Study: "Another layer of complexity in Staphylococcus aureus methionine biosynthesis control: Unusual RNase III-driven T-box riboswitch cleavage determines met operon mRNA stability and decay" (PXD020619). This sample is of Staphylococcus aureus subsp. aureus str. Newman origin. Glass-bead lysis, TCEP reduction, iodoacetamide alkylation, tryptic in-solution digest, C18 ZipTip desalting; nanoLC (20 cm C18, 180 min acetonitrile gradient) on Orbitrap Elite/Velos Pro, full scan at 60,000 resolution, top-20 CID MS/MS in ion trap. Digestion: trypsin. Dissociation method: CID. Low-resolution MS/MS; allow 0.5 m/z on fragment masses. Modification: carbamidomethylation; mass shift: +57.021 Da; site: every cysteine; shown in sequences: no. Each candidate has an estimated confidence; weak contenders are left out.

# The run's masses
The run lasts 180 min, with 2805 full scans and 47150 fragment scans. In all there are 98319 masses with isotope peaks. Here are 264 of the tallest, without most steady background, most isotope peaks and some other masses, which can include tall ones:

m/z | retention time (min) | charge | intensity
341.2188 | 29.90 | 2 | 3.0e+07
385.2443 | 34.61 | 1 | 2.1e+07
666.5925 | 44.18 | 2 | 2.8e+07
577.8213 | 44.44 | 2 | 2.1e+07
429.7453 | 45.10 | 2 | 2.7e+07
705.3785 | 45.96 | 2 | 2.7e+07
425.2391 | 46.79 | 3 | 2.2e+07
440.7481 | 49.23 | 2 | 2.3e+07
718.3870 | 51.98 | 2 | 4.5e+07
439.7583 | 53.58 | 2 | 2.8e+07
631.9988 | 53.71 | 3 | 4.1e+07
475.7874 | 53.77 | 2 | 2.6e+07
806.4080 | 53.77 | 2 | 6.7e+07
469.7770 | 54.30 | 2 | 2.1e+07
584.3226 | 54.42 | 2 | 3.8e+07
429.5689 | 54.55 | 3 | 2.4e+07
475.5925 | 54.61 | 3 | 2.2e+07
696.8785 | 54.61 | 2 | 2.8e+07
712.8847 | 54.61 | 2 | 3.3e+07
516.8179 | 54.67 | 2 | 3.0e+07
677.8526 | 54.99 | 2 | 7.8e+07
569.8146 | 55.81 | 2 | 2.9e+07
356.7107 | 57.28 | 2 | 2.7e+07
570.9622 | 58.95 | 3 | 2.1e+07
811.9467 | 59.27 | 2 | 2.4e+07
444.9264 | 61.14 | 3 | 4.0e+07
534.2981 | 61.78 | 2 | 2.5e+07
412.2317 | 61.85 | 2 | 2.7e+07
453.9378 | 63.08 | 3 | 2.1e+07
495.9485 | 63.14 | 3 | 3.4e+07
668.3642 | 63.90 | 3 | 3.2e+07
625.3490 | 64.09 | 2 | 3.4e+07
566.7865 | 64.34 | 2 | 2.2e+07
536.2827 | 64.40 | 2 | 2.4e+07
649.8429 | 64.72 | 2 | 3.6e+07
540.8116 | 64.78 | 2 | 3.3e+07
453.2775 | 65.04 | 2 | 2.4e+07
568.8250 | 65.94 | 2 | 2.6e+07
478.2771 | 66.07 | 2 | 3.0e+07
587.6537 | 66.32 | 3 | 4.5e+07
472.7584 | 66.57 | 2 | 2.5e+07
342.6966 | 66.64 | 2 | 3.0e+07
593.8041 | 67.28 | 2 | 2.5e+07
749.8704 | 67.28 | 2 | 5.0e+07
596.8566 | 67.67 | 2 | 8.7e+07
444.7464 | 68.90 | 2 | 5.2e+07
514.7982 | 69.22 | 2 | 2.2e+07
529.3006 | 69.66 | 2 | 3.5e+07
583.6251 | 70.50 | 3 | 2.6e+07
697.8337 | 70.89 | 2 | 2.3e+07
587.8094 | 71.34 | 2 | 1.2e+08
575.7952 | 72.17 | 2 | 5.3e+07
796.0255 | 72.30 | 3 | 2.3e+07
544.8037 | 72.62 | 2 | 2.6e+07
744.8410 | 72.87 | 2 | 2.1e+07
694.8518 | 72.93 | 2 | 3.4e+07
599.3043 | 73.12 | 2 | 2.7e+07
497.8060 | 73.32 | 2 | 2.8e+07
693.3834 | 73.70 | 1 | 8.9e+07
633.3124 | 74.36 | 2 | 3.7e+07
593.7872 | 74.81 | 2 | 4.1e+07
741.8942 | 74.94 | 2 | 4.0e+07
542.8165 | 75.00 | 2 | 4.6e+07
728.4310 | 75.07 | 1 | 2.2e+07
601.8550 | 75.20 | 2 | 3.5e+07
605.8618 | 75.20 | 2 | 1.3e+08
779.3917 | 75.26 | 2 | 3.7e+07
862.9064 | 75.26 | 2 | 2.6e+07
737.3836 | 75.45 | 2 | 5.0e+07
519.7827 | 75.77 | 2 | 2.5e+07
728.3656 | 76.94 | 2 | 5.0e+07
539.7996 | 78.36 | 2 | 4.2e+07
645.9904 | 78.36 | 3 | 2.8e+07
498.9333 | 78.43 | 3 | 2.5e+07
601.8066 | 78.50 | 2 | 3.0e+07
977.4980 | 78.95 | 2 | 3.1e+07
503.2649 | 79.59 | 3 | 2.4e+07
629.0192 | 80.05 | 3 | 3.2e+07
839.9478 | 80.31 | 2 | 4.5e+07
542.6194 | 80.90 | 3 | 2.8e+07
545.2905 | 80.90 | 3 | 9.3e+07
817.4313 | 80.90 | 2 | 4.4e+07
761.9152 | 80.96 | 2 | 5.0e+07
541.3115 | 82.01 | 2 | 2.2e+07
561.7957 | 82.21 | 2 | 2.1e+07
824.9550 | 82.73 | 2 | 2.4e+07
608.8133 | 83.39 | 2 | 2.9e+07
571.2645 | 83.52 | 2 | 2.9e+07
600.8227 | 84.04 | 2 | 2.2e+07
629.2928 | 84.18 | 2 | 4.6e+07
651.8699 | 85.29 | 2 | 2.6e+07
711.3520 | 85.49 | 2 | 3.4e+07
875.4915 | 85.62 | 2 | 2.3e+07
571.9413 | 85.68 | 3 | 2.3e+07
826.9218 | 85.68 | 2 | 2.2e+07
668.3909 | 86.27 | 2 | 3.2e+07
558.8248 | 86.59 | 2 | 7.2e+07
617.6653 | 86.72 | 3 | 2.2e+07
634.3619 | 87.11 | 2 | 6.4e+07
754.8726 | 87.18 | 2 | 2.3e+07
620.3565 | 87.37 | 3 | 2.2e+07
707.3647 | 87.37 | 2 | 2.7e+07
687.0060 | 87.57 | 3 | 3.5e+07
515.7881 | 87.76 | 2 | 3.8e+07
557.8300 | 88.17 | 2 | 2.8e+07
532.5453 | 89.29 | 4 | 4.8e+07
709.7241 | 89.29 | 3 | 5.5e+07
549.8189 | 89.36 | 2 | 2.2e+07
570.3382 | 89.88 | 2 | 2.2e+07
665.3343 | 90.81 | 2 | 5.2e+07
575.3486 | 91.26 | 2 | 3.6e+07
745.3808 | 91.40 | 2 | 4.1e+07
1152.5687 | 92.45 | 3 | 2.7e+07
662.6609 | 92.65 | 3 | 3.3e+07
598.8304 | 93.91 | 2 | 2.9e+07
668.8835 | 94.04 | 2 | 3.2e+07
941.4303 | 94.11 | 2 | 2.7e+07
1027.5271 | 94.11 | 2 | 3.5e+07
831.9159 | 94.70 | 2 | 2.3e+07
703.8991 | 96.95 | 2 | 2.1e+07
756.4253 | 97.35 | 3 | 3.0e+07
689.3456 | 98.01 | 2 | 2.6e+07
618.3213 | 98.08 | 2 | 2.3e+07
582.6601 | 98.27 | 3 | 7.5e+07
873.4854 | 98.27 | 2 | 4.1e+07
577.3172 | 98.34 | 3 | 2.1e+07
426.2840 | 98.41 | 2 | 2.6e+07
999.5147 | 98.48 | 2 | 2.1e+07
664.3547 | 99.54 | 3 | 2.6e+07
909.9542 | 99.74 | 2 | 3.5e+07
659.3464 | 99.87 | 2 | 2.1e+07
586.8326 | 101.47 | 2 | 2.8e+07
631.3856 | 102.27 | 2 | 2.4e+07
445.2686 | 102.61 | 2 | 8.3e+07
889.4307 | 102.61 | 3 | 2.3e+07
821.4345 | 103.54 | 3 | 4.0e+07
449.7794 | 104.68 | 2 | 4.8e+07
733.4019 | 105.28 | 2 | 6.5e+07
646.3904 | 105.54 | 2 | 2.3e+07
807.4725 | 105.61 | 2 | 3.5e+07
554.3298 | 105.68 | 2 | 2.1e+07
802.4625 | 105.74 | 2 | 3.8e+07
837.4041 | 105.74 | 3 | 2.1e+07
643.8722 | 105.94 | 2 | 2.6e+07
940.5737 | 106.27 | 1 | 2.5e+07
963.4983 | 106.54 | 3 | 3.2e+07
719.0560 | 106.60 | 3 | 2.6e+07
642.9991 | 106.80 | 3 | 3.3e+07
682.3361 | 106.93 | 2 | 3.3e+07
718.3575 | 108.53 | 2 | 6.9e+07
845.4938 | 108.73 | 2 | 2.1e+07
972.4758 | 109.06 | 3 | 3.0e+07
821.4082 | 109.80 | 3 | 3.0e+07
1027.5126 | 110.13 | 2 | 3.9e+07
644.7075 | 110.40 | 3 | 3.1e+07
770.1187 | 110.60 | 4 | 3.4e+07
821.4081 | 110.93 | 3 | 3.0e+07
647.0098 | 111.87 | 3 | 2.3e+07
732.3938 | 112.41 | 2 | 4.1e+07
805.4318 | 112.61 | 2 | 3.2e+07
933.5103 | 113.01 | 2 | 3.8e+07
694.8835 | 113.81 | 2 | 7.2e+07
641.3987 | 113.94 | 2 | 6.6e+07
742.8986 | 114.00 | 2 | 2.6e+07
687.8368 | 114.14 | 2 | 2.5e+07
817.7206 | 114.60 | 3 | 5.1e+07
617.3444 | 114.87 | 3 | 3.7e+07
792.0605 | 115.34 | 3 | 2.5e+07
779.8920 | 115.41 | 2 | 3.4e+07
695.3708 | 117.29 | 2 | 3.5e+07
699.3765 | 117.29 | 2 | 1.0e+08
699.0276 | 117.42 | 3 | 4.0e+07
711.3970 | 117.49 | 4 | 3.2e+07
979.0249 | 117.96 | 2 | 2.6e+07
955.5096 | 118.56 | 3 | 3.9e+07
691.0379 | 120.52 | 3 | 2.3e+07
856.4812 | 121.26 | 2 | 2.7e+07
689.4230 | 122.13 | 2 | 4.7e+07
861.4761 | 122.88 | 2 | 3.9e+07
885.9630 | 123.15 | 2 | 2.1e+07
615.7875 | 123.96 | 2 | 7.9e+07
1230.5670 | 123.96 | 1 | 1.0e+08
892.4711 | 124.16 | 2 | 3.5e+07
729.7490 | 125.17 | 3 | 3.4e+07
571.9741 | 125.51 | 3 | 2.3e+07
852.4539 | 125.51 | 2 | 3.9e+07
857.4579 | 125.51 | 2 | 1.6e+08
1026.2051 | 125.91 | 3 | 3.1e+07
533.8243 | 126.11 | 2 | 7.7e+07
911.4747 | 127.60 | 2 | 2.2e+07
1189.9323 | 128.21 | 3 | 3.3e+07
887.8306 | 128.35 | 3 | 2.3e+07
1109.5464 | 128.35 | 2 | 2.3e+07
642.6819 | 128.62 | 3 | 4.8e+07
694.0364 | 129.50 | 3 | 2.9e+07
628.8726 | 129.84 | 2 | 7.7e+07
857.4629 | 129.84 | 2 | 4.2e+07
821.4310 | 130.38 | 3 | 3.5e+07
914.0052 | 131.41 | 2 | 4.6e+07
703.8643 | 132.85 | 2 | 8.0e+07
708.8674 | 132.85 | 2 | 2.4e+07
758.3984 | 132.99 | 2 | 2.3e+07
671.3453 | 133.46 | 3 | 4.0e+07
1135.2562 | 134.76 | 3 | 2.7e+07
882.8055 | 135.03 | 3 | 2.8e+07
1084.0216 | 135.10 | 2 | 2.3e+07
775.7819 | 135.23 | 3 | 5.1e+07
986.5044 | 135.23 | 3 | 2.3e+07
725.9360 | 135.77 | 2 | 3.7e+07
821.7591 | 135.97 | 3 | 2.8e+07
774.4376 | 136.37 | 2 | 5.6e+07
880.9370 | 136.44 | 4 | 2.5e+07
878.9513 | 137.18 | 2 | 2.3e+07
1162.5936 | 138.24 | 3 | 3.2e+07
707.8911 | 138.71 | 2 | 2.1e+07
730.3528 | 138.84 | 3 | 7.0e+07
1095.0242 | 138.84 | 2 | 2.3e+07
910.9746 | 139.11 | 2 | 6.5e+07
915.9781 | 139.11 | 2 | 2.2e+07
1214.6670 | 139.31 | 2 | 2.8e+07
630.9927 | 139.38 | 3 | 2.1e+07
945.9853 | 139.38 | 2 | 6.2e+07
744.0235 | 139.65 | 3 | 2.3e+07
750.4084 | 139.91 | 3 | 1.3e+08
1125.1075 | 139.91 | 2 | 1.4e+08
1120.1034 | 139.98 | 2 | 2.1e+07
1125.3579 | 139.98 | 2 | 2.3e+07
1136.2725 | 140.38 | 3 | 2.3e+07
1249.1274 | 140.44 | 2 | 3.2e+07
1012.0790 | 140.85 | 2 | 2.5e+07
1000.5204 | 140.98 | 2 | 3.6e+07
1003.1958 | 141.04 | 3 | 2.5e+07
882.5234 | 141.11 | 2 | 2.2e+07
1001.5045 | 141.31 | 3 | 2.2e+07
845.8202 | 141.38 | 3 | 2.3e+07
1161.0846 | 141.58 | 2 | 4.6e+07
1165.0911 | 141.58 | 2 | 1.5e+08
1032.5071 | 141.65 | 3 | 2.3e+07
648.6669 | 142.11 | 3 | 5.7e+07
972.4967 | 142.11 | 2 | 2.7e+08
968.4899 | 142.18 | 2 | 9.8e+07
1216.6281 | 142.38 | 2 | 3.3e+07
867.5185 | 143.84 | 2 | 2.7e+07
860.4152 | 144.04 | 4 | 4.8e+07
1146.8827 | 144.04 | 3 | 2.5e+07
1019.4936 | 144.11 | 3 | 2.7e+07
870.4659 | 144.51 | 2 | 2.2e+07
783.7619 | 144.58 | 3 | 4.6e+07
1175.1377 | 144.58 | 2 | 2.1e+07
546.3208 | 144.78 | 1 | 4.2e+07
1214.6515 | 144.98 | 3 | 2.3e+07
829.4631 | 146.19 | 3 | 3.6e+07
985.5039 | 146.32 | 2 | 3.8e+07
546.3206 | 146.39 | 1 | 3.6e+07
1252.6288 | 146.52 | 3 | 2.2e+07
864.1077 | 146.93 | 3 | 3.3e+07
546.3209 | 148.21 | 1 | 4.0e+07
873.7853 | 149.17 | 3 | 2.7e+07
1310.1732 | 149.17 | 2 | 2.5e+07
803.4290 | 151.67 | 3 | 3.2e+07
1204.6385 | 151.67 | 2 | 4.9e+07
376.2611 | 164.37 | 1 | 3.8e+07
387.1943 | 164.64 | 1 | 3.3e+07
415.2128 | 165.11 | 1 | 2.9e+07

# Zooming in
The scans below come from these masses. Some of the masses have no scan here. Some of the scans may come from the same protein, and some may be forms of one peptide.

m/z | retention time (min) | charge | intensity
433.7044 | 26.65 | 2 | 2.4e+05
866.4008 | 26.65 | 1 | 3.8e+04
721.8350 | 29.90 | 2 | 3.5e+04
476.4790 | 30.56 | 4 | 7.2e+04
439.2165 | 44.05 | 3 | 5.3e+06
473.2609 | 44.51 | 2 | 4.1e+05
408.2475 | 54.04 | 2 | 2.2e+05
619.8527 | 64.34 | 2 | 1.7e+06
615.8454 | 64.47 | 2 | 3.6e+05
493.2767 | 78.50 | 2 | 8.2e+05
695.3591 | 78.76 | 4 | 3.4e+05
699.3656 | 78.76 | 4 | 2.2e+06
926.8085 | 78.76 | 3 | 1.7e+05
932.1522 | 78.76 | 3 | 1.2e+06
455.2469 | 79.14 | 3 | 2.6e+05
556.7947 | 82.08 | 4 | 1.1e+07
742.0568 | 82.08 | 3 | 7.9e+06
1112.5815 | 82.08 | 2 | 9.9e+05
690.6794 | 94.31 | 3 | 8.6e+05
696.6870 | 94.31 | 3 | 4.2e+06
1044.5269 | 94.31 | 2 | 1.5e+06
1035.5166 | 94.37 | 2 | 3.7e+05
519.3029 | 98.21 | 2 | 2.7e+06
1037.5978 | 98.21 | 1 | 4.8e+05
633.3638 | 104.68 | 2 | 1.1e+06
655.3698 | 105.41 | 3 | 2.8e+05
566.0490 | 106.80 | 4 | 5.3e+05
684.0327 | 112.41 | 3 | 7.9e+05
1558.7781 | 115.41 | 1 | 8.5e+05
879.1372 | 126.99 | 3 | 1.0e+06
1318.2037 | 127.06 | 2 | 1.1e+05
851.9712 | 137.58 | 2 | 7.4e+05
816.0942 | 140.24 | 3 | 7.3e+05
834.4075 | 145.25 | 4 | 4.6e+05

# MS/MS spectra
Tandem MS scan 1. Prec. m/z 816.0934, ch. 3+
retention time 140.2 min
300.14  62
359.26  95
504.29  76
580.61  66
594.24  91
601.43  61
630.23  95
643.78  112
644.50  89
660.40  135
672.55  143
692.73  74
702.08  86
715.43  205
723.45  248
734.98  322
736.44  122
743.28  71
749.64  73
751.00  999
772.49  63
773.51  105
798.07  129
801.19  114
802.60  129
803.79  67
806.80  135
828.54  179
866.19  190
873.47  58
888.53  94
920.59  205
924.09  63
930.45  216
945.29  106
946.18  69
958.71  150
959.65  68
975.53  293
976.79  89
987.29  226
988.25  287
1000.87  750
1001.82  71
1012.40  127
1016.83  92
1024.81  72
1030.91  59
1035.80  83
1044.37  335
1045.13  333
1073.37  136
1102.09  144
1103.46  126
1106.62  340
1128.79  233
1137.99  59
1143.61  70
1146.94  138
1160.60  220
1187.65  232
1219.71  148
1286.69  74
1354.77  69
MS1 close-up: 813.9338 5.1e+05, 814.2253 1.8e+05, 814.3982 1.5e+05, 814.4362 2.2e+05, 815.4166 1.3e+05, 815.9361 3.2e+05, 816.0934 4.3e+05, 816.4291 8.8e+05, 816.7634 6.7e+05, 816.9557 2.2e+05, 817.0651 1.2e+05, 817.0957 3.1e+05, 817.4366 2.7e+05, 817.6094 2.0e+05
Candidate sequences:
1. AGLLAHPNYSYVGQFLNELGFK[+8.0142] - 0.99
Annotated peaks:
359.26: y3
601.43: y5
715.43: y6
828.54: y7
975.53: y8
1160.60: y10
773.51: y20 3+
660.40: b7
1187.65: b11
594.24: b11 2+
1286.69: b12
643.78: b12 2+
672.55: b13 2+
736.44: b14 2+
988.25: b18 2+
1044.37: b19 2+
1073.37: b20 2+
1146.94: b21 2+
1143.61: y10-NH3
920.59: b9-NH3
1035.80: b19-H2O 2+
1103.46: y19 2+ or y9

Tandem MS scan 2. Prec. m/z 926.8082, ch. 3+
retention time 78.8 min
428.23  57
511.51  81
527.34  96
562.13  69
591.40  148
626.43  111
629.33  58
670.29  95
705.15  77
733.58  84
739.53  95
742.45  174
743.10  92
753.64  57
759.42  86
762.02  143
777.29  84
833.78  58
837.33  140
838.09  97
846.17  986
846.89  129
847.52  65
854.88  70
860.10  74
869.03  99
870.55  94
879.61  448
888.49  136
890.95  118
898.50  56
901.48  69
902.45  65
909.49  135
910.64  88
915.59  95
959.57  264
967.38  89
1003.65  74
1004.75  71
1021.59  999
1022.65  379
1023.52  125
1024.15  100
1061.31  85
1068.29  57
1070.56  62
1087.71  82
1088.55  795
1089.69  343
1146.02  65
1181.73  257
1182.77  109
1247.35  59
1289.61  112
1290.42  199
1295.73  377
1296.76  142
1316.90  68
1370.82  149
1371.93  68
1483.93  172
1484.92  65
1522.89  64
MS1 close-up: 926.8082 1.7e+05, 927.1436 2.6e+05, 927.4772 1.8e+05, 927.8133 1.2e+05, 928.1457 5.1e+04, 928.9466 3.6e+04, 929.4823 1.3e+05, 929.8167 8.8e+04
Candidate sequences:
1. SLSSDDKIIEPANINCPGQIVVSGHK - 0.99
Annotated peaks:
428.23: y4
527.34: y5
626.43: y6
739.53: y7
1021.59: y10
511.51: y10 2+
1181.73: y11
591.40: y11 2+
1295.73: y12
705.15: y13 2+
1522.89: y14
762.02: y14 2+
846.17: y16 2+
967.38: y18 2+
1087.71: y20 2+
1289.61: y24 2+
959.57: b9
1088.55: b10
1370.82: b13
1483.93: b14
742.45: b14 2+
879.61: b16 2+
1316.90: b25 2+
1003.65: y10-H2O
901.48: y17-H2O 2+
1070.56: b10-H2O
870.55: b16-H2O 2+
1068.29: b20-H2O 2+
733.58: b7 or b14-H2O 2+
1022.65: y10 13C
1089.69: b10 13C
1182.77: y11 13C
1296.76: y12 13C
1371.93: b13 13C
1484.92: b14 13C

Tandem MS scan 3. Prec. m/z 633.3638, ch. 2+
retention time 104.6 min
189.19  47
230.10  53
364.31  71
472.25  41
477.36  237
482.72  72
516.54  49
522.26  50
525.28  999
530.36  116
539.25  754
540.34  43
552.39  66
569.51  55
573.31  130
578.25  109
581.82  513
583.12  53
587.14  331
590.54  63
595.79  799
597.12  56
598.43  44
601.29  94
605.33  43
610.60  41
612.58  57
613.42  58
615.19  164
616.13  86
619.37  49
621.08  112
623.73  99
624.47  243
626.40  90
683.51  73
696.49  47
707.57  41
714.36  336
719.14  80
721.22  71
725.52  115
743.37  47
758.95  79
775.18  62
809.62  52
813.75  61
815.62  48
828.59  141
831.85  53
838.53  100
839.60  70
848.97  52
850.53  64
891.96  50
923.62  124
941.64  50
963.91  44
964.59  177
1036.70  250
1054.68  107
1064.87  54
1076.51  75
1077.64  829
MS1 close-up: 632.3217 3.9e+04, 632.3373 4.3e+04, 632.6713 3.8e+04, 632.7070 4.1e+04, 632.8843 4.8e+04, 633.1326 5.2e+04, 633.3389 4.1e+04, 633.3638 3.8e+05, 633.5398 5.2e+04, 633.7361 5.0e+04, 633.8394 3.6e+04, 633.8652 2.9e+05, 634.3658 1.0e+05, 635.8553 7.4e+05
Candidate sequences:
1. TQIEELK[+8.0142]NILG - 0.99
Annotated peaks:
189.19: y2
552.39: y5
923.62: y8
1036.70: y9
230.10: b2
472.25: b4
601.29: b5
714.36: b6
850.53: b7
964.59: b8
1077.64: b9
539.25: b9 2+
595.79: b10 2+
696.49: b6-H2O
573.31: a5
624.47: parent-H2O 2+

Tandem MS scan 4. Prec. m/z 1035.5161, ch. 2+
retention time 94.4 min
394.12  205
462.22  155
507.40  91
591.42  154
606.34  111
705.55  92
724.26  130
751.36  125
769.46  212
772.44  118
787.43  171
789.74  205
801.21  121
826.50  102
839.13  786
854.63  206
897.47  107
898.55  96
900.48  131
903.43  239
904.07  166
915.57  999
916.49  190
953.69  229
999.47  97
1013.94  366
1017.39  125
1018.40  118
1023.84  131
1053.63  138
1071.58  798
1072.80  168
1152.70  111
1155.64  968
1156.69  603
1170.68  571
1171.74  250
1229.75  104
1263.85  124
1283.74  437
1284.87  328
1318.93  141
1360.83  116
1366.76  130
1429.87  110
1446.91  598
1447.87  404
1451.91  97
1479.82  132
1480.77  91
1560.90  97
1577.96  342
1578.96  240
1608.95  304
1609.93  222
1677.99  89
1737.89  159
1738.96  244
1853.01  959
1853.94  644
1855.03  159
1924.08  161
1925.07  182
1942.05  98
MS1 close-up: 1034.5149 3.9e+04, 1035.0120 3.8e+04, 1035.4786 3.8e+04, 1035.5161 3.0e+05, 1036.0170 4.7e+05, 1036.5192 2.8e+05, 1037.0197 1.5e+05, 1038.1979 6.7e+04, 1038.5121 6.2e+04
Candidate sequences:
1. TYEVMYIVRPNIEEDAK - 0.99
Annotated peaks:
462.22: y4
591.42: y5
915.57: y8
1071.58: y9
1170.68: y10
1283.74: y11
1446.91: y12
724.26: y12 2+
1577.96: y13
789.74: y13 2+
839.13: y14 2+
394.12: b3
787.43: b6
900.48: b7
999.47: b8
1155.64: b9
1366.76: b11
1479.82: b12
1608.95: b13
1737.89: b14
1853.01: b15
1924.08: b16
897.47: y8-H2O
1053.63: y9-H2O
1152.70: y10-H2O
1429.87: y12-NH3
1560.90: y13-NH3
606.34: b5-H2O
769.46: b6-H2O
1451.91: a12
916.49: y8 13C
1156.69: b9 13C
1171.74: y10 13C
1284.87: y11 13C
1447.87: y12 13C
1480.77: b12 13C
1578.96: y13 13C
1609.93: b13 13C
1853.94: b15 13C
1925.07: b16 13C

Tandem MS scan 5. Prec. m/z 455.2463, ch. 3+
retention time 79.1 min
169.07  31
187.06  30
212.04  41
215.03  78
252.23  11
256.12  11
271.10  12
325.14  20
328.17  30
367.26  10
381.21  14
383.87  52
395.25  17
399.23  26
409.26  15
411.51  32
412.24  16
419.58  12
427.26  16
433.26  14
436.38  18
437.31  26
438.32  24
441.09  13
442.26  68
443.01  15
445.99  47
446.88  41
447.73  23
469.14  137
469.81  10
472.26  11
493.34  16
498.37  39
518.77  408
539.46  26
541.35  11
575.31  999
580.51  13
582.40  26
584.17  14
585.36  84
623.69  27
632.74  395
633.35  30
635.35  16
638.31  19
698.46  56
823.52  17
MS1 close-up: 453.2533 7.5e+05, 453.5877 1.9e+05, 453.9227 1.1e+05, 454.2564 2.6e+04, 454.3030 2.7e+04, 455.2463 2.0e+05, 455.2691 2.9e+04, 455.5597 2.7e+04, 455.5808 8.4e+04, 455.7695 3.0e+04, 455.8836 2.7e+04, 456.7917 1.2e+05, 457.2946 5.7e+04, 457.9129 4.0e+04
Candidate sequences:
1. VDIVDR[+10.0083]DVWAR[+10.0083] - 0.99
Annotated peaks:
442.26: y3
469.14: y7 2+
518.77: y8 2+
575.31: y9 2+
632.74: y10 2+
215.03: b2
328.17: b3
187.06: a2
399.23: a4

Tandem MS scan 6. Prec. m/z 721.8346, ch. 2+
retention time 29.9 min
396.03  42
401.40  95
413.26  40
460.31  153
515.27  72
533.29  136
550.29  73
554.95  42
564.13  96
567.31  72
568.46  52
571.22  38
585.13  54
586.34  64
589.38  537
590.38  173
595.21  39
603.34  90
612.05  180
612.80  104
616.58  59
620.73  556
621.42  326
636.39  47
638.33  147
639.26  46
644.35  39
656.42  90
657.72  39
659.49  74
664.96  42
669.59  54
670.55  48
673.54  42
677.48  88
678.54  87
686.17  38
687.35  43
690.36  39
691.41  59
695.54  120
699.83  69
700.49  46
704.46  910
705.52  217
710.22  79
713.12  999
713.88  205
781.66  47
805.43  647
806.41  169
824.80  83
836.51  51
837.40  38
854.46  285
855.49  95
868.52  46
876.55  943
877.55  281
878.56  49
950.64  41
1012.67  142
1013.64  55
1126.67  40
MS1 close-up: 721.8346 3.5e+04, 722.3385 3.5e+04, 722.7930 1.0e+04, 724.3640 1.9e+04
Candidate sequences:
1. SDNNK[+8.0142]ATDEFQR[+10.0083] - 0.99
Annotated peaks:
460.31: y3
589.38: y4
704.46: y5
805.43: y6
876.55: y7
1012.67: y8
1126.67: y9
564.13: y9 2+
620.73: y10 2+
567.31: b5
638.33: b6
854.46: b8
687.35: y5-NH3
612.05: y10-H2O 2+
413.26: b4-H2O
550.29: b5-NH3
836.51: b8-H2O
713.12: parent-H2O 2+
590.38: y4 13C
639.26: b6 13C
705.52: y5 13C
806.41: y6 13C
855.49: b8 13C
877.55: y7 13C
1013.64: y8 13C

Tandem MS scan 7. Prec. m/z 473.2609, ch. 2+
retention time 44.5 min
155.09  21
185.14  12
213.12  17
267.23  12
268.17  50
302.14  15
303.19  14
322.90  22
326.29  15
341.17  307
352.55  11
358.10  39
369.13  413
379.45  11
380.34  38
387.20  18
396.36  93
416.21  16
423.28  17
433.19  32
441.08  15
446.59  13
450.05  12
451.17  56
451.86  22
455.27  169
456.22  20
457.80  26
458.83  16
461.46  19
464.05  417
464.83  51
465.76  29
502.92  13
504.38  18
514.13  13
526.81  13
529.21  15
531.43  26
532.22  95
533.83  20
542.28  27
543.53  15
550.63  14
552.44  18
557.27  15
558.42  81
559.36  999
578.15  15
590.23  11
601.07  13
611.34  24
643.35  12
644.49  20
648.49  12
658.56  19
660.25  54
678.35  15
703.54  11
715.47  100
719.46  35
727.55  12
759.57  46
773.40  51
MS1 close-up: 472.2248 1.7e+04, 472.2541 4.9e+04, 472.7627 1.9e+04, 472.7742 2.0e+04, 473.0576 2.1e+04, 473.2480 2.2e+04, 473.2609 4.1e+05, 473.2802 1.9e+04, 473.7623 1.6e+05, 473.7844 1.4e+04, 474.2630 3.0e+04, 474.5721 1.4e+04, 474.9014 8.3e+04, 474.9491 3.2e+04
Candidate sequences:
1. ETGVYQLK[+8.0142] - 0.99
Annotated peaks:
155.09: y1
268.17: y2
396.36: y3
559.36: y4
715.47: y6
542.28: y4-NH3
369.13: b4-H2O
532.22: b5-H2O
660.25: b6-H2O
773.40: b7-H2O
464.05: parent-H2O 2+

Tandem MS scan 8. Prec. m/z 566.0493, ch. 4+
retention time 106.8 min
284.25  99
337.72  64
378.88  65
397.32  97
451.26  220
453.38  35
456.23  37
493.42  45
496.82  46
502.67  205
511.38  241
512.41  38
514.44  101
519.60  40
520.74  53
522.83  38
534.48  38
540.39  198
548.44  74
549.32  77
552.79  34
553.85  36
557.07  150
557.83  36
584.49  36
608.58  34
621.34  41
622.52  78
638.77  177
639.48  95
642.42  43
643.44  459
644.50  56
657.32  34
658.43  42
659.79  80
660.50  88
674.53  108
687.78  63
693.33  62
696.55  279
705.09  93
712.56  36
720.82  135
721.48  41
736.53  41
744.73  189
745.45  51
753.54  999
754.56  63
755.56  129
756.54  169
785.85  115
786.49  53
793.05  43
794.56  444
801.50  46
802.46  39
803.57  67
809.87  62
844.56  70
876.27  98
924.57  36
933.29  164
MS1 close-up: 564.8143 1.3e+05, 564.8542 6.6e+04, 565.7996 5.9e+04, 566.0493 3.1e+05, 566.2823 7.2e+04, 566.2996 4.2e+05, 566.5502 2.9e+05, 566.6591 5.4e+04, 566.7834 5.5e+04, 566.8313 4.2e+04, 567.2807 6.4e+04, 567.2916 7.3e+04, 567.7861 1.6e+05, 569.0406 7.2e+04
Candidate sequences:
1. R[+10.0083]LAYEINDFK[+8.0142]DGFYNIVR[+10.0083] - 0.99
Annotated peaks:
284.25: y2
397.32: y3
511.38: y4
674.53: y5
638.77: y10 2+
696.55: y11 2+
753.54: y12 2+
540.39: y13 3+
514.44: b4
643.44: b5
756.54: b6
720.82: b12 2+
794.56: b13 2+
876.27: b14 2+
933.29: b15 2+
803.57: y6-H2O
512.41: y4 13C
644.50: b5 13C

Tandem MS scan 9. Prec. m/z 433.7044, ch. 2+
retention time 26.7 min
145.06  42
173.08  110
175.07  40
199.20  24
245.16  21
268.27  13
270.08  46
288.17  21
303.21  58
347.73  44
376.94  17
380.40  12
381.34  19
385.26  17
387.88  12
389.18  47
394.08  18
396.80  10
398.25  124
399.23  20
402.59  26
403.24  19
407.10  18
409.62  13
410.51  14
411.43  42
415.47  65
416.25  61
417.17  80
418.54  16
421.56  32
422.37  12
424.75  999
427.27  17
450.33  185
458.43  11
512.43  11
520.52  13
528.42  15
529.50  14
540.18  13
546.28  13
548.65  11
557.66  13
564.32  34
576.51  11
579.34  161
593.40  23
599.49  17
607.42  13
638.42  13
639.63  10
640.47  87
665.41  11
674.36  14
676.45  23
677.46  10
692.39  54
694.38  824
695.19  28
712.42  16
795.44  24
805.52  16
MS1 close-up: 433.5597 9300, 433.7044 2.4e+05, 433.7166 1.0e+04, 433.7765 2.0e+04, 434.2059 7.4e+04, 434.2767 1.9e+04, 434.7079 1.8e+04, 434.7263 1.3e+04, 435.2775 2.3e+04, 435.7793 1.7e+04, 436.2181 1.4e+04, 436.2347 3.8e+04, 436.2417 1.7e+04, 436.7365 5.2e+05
Candidate sequences:
1. ATDEFQR - 0.99
Annotated peaks:
175.07: y1
303.21: y2
450.33: y3
579.34: y4
694.38: y5
347.73: y5 2+
795.44: y6
398.25: y6 2+
173.08: b2
288.17: b3
417.17: b4
564.32: b5
692.39: b6
676.45: y5-H2O
270.08: b3-H2O
145.06: a2
424.75: parent-H2O 2+
677.46: y5-H2O 13C
695.19: y5 13C

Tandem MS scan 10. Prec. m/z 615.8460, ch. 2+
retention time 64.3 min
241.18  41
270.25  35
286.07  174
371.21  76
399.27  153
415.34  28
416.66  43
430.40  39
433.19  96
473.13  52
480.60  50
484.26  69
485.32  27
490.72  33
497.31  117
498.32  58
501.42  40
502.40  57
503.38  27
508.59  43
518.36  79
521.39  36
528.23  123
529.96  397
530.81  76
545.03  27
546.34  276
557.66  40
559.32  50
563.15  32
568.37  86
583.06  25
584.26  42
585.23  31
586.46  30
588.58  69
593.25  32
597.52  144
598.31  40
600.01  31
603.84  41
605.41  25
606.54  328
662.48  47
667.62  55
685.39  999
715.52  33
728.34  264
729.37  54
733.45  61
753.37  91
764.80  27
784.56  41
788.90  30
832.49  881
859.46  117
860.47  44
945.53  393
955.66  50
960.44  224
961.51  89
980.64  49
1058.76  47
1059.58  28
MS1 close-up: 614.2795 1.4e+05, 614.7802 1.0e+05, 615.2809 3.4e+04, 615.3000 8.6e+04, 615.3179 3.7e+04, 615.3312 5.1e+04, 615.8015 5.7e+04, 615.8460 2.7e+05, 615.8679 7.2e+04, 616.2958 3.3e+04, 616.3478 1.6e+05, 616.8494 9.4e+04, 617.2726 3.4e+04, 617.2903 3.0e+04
Candidate sequences:
1. TAIIFPGQGAQK - 0.99
Annotated peaks:
685.39: y7
832.49: y8
945.53: y9
529.96: y10 2+
286.07: b3
399.27: b4
546.34: b5
528.23: b5-H2O
371.21: a4
518.36: a5
606.54: parent-H2O 2+

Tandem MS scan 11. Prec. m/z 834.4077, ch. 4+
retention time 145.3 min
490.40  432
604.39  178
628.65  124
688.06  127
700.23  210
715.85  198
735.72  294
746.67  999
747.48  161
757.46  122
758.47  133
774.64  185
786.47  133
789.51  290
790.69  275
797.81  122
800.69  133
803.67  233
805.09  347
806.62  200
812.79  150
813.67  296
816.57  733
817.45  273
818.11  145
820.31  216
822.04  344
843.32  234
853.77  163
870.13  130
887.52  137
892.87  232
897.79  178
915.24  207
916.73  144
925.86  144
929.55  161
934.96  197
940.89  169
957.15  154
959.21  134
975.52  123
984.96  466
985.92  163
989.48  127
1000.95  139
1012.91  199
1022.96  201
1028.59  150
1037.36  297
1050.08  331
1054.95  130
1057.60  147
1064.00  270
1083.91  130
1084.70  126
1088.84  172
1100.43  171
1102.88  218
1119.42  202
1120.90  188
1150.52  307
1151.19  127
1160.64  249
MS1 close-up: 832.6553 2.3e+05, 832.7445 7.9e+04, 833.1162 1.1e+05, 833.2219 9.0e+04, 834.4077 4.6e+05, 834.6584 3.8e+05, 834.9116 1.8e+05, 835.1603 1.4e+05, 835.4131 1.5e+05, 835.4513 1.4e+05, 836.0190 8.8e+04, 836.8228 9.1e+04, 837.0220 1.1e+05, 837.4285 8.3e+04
Candidate sequences:
1. NLNPDFTMGHSLGEYSSLVAADVLSFEDAVK[+8.0142] - 0.25
Annotated peaks:
757.46: b14 2+
925.86: b17 2+
1160.64: b22 2+
786.47: y15 2+ or y7-NH3

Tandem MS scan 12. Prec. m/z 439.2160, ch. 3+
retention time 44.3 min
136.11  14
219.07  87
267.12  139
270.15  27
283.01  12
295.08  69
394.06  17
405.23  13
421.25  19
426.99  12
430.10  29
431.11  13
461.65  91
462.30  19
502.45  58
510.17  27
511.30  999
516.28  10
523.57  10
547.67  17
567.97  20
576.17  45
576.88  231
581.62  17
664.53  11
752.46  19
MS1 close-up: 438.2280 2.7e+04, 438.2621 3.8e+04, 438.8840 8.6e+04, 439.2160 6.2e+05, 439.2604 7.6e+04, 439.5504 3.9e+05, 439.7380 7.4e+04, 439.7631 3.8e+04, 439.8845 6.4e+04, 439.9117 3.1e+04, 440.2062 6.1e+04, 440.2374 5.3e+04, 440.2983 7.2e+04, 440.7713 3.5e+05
Candidate sequences:
1. YMVIR[+10.0083]EDEDK[+8.0142] - 0.99
Annotated peaks:
270.15: y2
461.65: y7 2+
511.30: y8 2+
576.88: y9 2+
295.08: b2
502.45: y8-H2O 2+
567.97: y9-H2O 2+
267.12: a2

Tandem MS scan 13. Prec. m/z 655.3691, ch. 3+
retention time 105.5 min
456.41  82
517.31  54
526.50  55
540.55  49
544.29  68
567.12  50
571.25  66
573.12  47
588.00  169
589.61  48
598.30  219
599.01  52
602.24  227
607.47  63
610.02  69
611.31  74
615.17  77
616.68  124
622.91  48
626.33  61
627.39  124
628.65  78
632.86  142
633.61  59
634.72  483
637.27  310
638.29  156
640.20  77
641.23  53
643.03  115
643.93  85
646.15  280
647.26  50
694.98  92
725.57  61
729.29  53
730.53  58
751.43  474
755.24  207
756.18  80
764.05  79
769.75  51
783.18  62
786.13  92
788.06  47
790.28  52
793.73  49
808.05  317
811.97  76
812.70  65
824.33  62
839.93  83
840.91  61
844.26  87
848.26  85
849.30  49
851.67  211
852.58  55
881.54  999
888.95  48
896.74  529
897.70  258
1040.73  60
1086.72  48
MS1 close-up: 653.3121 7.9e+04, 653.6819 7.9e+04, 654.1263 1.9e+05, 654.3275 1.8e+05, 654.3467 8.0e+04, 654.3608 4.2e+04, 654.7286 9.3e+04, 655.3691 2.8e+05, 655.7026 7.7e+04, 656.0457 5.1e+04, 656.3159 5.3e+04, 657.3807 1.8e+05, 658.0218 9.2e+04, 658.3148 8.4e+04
Candidate sequences:
1. TTFIIDEQGK[+8.0142]VLDVIEK[+8.0142] - 0.99
Annotated peaks:
611.31: y5
637.27: y11 2+
694.98: y12 2+
751.43: y13 2+
808.05: y14 2+
881.54: y15 2+
896.74: b16-H2O 2+

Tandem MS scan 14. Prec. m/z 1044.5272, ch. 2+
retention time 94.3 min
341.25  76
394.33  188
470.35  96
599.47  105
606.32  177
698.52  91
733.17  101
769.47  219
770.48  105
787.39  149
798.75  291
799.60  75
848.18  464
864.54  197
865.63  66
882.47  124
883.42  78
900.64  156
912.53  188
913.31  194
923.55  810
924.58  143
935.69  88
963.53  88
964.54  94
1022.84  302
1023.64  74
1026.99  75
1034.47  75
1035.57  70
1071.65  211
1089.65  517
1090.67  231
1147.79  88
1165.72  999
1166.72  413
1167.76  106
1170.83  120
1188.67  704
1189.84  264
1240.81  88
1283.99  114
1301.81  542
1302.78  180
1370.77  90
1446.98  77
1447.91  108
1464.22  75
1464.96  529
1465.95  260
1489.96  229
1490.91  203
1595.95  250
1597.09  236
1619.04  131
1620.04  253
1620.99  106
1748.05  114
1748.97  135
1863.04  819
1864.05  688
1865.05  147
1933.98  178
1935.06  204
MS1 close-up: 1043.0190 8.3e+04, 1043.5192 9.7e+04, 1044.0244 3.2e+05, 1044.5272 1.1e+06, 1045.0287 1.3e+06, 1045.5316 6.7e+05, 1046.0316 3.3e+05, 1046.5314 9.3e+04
Against scan 4, this peptide measures about 18.02 Da heavier. Recurring here: scan 4's b3, b6 and b7. Moved by the same mass, divided by the ion's charge: scan 4's y9 to 1089.65, y10 to 1188.67, y11 to 1301.81, y12 to 1464.96, y12 2+ to 733.17.
Candidate sequences:
1. TYEVMYIVR[+10.0083]PNIEEDAK[+8.0142] - 0.99
Annotated peaks:
341.25: y3
470.35: y4
599.47: y5
923.55: y8
1089.65: y9
1188.67: y10
1301.81: y11
1464.96: y12
733.17: y12 2+
1595.95: y13
798.75: y13 2+
848.18: y14 2+
912.53: y15 2+
394.33: b3
787.39: b6
900.64: b7
1165.72: b9
1489.96: b12
1619.04: b13
1748.05: b14
1863.04: b15
1933.98: b16
1071.65: y9-H2O
1170.83: y10-H2O
1446.98: y12-H2O
1447.91: y12-NH3
606.32: b5-H2O
769.47: b6-H2O
882.47: b7-H2O
1147.79: b9-H2O
770.48: b6-H2O 13C
883.42: b7-H2O 13C
924.58: y8 13C
1090.67: y9 13C
1166.72: b9 13C
1189.84: y10 13C
1302.78: y11 13C
1465.95: y12 13C
1490.91: b12 13C
1597.09: y13 13C
1748.97: b14 13C
1864.05: b15 13C
1935.06: b16 13C

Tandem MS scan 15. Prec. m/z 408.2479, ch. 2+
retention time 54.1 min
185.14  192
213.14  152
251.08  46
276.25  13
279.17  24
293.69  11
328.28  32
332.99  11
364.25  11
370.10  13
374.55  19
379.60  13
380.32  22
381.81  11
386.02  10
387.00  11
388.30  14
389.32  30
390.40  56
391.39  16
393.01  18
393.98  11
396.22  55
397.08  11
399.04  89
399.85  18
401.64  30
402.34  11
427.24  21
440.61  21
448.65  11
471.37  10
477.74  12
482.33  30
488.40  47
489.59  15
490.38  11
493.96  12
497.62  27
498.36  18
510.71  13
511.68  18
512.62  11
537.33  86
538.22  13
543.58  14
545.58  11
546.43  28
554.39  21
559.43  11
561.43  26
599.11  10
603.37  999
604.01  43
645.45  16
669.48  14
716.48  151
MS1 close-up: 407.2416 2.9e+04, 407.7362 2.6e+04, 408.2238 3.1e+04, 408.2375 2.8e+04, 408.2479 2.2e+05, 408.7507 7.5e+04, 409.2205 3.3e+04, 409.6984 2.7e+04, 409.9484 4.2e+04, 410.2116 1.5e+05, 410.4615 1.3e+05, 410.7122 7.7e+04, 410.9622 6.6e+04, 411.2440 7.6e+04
Candidate sequences:
1. VLDVIEK - 0.99
Annotated peaks:
389.32: y3
488.40: y4
603.37: y5
716.48: y6
213.14: b2
328.28: b3
427.24: b4
185.14: a2
399.04: parent-H2O 2+
489.59: y4 13C

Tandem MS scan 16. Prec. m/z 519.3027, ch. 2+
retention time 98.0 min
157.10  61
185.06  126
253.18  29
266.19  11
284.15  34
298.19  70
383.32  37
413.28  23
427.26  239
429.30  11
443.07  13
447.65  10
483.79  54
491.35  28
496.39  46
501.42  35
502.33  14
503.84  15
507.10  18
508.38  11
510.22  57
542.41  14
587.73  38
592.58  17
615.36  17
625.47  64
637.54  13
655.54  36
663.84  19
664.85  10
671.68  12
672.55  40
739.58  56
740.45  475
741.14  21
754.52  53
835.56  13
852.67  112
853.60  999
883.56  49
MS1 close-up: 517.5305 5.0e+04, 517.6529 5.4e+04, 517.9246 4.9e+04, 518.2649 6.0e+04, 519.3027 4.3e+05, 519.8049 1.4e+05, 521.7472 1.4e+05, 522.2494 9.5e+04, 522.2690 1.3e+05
Candidate sequences:
1. ALIDELVEK[+8.0142] - 0.99
Annotated peaks:
284.15: y2
383.32: y3
496.39: y4
625.47: y5
740.45: y6
853.60: y7
427.26: y7 2+
483.79: y8 2+
185.06: b2
298.19: b3
413.28: b4
655.54: b6
754.52: b7
883.56: b8
157.10: a2

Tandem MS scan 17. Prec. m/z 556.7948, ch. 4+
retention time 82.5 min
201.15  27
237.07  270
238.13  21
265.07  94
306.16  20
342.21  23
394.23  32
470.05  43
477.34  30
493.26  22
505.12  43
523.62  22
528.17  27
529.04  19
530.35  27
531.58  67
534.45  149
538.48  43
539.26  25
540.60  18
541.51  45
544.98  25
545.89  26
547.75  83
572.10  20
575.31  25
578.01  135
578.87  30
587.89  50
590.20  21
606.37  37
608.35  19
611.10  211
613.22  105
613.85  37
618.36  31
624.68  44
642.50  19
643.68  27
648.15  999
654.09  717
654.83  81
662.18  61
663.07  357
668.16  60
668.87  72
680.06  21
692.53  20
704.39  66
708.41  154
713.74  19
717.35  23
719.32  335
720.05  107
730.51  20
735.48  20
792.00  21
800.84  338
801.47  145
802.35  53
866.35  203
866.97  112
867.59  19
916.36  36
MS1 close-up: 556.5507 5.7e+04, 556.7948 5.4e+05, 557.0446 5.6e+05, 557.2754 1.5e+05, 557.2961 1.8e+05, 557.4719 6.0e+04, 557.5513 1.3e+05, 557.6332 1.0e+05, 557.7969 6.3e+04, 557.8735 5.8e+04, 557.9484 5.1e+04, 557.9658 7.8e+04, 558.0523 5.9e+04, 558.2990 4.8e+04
Compared with scan 14, the neutral mass is about 136.11 Da heavier. Shared peaks include scan 14's b3. Shifted by that mass, divided by the ion's charge: scan 14's y3 to 477.34 (y4 here), y4 to 606.37 (y5 here), y5 to 735.48 (y6 here), y12 2+ to 800.84 (y13 2+ here), y13 2+ to 866.35 (y14 2+ here).
Candidate sequences:
1. TYEVMYIVR[+10.0083]PNIEEDAK[+8.0142]K[+8.0142] - 0.99
Annotated peaks:
477.34: y4
606.37: y5
735.48: y6
530.35: y9 2+
613.22: y10 2+
663.07: y11 2+
719.32: y12 2+
800.84: y13 2+
534.45: y13 3+
866.35: y14 2+
578.01: y14 3+
611.10: y15 3+
708.41: y17 3+
265.07: b2
394.23: b3
493.26: b4
717.35: y6-H2O
237.07: a2
654.09: y16 3+ or y11-H2O 2+

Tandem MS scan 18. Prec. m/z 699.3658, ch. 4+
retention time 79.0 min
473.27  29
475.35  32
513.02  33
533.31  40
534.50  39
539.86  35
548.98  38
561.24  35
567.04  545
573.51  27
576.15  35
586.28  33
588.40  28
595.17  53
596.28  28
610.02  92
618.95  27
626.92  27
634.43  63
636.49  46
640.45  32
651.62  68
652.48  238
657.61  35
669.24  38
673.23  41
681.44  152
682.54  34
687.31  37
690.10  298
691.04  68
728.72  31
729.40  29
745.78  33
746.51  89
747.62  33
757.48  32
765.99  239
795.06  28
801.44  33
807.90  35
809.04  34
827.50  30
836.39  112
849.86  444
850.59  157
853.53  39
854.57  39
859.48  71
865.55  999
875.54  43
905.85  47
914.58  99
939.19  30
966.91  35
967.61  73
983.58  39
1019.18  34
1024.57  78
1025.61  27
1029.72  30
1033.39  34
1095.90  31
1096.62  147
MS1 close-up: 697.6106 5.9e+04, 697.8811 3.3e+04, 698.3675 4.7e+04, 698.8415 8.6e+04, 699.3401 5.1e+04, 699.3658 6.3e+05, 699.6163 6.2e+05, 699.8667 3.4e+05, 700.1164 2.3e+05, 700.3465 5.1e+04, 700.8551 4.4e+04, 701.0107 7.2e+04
Candidate sequences:
1. SLSSDDK[+8.0142]IIEPANINCPGQIVVSGHK[+8.0142] - 0.99
Annotated peaks:
634.43: y6
875.54: y8
1029.72: y10
652.48: y12 2+
765.99: y14 2+
849.86: y16 2+
567.04: y16 3+
610.02: y17 3+
865.55: y24 3+
854.57: b8
967.61: b9
1096.62: b10
690.10: b13 2+
746.51: b14 2+
836.39: b8-H2O
914.58: y17 2+ or y9-H2O

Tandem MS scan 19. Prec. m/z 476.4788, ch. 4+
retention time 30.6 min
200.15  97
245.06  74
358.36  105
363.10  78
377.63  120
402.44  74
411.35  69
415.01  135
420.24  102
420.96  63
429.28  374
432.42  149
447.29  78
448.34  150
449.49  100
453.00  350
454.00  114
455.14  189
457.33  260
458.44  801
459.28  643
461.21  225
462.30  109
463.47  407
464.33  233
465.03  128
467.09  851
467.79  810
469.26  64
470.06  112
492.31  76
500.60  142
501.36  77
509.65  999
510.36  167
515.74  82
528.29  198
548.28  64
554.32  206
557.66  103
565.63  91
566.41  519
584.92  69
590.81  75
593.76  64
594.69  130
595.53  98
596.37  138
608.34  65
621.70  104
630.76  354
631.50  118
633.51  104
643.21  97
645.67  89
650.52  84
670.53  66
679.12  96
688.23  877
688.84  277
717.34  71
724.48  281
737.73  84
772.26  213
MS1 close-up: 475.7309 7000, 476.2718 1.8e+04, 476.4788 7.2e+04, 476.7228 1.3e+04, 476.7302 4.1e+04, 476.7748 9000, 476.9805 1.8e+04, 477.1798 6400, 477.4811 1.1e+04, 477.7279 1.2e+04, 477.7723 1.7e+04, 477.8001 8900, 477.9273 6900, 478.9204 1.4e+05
Candidate sequences:
1. NQDAVDELNTCHTNK[+8.0142]K[+8.0142] - 0.99
Annotated peaks:
402.44: y6 2+
453.00: y7 2+
509.65: y8 2+
566.41: y9 2+
688.23: y11 2+
358.36: b3
429.28: b4
528.29: b5
643.21: b6
772.26: b7
411.35: b4-H2O
630.76: b11 2+ or y10 2+

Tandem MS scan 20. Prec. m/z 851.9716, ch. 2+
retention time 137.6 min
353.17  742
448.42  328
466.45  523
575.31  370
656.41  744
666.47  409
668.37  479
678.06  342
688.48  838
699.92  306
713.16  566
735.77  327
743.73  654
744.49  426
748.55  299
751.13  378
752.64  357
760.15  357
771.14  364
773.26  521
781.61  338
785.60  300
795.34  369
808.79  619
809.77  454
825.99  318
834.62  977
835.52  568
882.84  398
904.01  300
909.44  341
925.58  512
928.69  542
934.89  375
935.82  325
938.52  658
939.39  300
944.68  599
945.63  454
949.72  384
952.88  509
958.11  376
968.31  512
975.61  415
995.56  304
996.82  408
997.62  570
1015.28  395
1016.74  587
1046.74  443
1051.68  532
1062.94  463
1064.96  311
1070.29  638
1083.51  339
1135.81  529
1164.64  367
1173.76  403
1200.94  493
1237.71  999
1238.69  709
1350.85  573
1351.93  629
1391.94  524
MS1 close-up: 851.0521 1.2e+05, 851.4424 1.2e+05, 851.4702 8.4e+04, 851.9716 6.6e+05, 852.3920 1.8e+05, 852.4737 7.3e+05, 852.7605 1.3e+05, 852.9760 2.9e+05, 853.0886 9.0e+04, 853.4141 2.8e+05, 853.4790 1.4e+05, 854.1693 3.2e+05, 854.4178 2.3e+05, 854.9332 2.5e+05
Candidate sequences:
1. AIQFADIYLMALPTK[+8.0142] - 0.40
Annotated peaks:
466.45: y4
668.37: y6
781.61: y7
944.68: y8
760.15: y13 2+
1237.71: b11
1350.85: b12
945.63: y8 13C
1238.69: b11 13C

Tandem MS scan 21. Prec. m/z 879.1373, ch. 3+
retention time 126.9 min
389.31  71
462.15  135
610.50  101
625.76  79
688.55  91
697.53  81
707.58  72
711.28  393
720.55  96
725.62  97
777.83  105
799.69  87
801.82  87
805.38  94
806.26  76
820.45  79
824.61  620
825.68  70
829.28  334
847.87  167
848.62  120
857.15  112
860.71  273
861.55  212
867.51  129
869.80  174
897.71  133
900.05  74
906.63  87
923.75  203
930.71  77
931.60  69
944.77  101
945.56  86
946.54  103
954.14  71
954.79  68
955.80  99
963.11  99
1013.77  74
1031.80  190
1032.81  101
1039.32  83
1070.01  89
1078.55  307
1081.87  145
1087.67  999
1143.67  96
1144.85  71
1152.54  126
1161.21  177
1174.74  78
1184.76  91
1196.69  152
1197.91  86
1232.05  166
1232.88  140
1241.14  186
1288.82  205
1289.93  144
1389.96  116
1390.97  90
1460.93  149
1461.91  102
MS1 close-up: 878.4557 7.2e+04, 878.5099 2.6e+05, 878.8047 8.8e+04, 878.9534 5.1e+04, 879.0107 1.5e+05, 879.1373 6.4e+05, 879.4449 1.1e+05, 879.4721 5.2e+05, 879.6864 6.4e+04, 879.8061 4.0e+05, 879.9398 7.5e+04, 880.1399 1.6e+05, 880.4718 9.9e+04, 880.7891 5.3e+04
Candidate sequences:
1. GEQFPIFK[+8.0142]LENQDGTVITNDILK[+8.0142] - 0.99
Annotated peaks:
610.50: y5
711.28: y6
824.61: y7
923.75: y8
1081.87: y10
1196.69: y11
1039.32: y18 2+
1087.67: y19 2+
725.62: y19 3+
1161.21: y20 2+
462.15: b4
777.83: b13 2+
857.15: b15 2+
963.11: b17 2+
1013.77: b18 2+
1184.76: b21 2+
1241.14: b22 2+
900.05: y16-H2O 2+
897.71: b16-H2O 2+
954.14: b17-H2O 2+
906.63: b16 2+ or y8-NH3
825.68: y7 13C

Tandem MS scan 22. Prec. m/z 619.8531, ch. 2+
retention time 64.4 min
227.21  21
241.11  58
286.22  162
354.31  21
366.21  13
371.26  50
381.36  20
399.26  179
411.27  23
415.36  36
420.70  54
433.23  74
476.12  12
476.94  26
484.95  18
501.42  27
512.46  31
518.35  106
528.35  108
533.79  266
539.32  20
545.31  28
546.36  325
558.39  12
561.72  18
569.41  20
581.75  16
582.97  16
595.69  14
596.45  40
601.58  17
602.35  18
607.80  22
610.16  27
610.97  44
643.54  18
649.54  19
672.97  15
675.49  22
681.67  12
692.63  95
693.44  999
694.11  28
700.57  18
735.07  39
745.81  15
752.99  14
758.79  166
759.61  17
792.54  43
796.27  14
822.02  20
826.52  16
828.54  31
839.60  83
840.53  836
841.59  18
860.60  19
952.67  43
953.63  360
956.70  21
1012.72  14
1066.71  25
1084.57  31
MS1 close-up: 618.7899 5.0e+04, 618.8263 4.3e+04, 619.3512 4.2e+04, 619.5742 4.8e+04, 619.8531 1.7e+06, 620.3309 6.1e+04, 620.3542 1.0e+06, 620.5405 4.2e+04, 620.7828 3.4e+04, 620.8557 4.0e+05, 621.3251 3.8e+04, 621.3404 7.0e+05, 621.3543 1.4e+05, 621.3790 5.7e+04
Against scan 10, the neutral mass is about 8.01 Da heavier. The peaks in common include scan 10's b3, b4 and b5. Moved by the same mass, divided by the ion's charge: that scan's y7 to 693.44, y8 to 840.53, y9 to 953.63, y10 2+ to 533.79.
Candidate sequences:
1. TAIIFPGQGAQK[+8.0142] - 0.99
Annotated peaks:
354.31: y3
411.27: y4
539.32: y5
596.45: y6
693.44: y7
840.53: y8
420.70: y8 2+
953.63: y9
533.79: y10 2+
569.41: y11 2+
286.22: b3
399.26: b4
546.36: b5
828.54: b8
956.70: b10
1084.57: b11
675.49: y7-H2O
528.35: b5-H2O
371.26: a4
518.35: a5
610.97: parent-H2O 2+
841.59: y8 13C

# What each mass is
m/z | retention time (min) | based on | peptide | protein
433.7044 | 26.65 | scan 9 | ATDEFQR | rpsF
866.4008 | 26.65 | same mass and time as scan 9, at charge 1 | ATDEFQR | rpsF
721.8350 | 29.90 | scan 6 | SDNNK[+8.0142]ATDEFQR[+10.0083] | rpsF
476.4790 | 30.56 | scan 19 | NQDAVDELNTCHTNK[+8.0142]K[+8.0142] | gpsA
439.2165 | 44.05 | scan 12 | YMVIR[+10.0083]EDEDK[+8.0142] | rpsF
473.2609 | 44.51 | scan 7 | ETGVYQLK[+8.0142] | thioredoxin-dependent peroxiredoxin (A0A0H3K9A6)
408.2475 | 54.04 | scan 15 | VLDVIEK | thioredoxin-dependent peroxiredoxin (A0A0H3K9A6)
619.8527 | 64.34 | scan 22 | TAIIFPGQGAQK[+8.0142] | fabD
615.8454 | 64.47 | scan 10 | TAIIFPGQGAQK | fabD
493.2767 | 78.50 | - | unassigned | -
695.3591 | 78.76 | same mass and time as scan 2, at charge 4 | SLSSDDKIIEPANINCPGQIVVSGHK | fabD
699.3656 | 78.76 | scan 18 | SLSSDDK[+8.0142]IIEPANINCPGQIVVSGHK[+8.0142] | fabD
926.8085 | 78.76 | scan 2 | SLSSDDKIIEPANINCPGQIVVSGHK | fabD
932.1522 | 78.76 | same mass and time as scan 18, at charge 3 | SLSSDDK[+8.0142]IIEPANINCPGQIVVSGHK[+8.0142] | fabD
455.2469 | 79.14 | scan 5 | VDIVDR[+10.0083]DVWAR[+10.0083] | Ferrichrome ABC transporter lipoprotein (A0A0H3K9U6)
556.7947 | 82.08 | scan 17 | TYEVMYIVR[+10.0083]PNIEEDAK[+8.0142]K[+8.0142] | rpsF
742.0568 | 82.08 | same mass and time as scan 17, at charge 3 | TYEVMYIVR[+10.0083]PNIEEDAK[+8.0142]K[+8.0142] | rpsF
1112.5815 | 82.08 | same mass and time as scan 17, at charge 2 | TYEVMYIVR[+10.0083]PNIEEDAK[+8.0142]K[+8.0142] | rpsF
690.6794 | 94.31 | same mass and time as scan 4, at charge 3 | TYEVMYIVRPNIEEDAK | rpsF
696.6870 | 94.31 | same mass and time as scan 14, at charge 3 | TYEVMYIVR[+10.0083]PNIEEDAK[+8.0142] | rpsF
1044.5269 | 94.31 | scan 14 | TYEVMYIVR[+10.0083]PNIEEDAK[+8.0142] | rpsF
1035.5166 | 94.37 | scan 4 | TYEVMYIVRPNIEEDAK | rpsF
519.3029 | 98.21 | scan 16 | ALIDELVEK[+8.0142] | fabD
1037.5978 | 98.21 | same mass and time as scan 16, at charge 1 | ALIDELVEK[+8.0142] | fabD
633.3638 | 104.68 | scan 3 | TQIEELK[+8.0142]NILG | thioredoxin-dependent peroxiredoxin (A0A0H3K9A6)
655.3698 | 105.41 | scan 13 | TTFIIDEQGK[+8.0142]VLDVIEK[+8.0142] | thioredoxin-dependent peroxiredoxin (A0A0H3K9A6)
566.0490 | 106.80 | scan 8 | R[+10.0083]LAYEINDFK[+8.0142]DGFYNIVR[+10.0083] | rpsF
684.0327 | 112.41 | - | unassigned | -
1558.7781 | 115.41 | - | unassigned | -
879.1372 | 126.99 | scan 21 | GEQFPIFK[+8.0142]LENQDGTVITNDILK[+8.0142] | thioredoxin-dependent peroxiredoxin (A0A0H3K9A6)
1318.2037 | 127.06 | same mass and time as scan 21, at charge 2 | GEQFPIFK[+8.0142]LENQDGTVITNDILK[+8.0142] | thioredoxin-dependent peroxiredoxin (A0A0H3K9A6)
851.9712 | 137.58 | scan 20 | AIQFADIYLMALPTK[+8.0142] (only a guess) | gpsA, if the peptide is right
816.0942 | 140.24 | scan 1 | AGLLAHPNYSYVGQFLNELGFK[+8.0142] | Ferrichrome ABC transporter lipoprotein (A0A0H3K9U6)
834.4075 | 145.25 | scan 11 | NLNPDFTMGHSLGEYSSLVAADVLSFEDAVK[+8.0142] (only a guess) | fabD, if the peptide is right

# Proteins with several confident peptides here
- Scans 1 and 5: 2 peptides of Ferrichrome ABC transporter lipoprotein (NWMN_2078, A0A0H3K9U6). These scans cover residues 204-225 and 294-304 of its 327 residues.
- Scans 2, 10, 16, 18 and 22: 3 peptides of Malonyl CoA-acyl carrier protein transacylase (fabD, Q93QD4). These scans cover residues 4-15 and 146-180 of its 308 residues. Scan 11 may belong here too.
- Scans 3, 7, 13, 15 and 21: 5 peptides of thioredoxin-dependent peroxiredoxin (NWMN_1755, A0A0H3K9A6). These scans cover residues 5-27, 100-107, 120-136 and 141-151 of its 151 residues.
- Scans 4, 6, 8, 9, 12, 14 and 17: 6 peptides of Small ribosomal subunit protein bS6 (rpsF, A6QE47). These scans cover residues 3-20, 47-64, 67-78 and 89-98 of its 98 residues.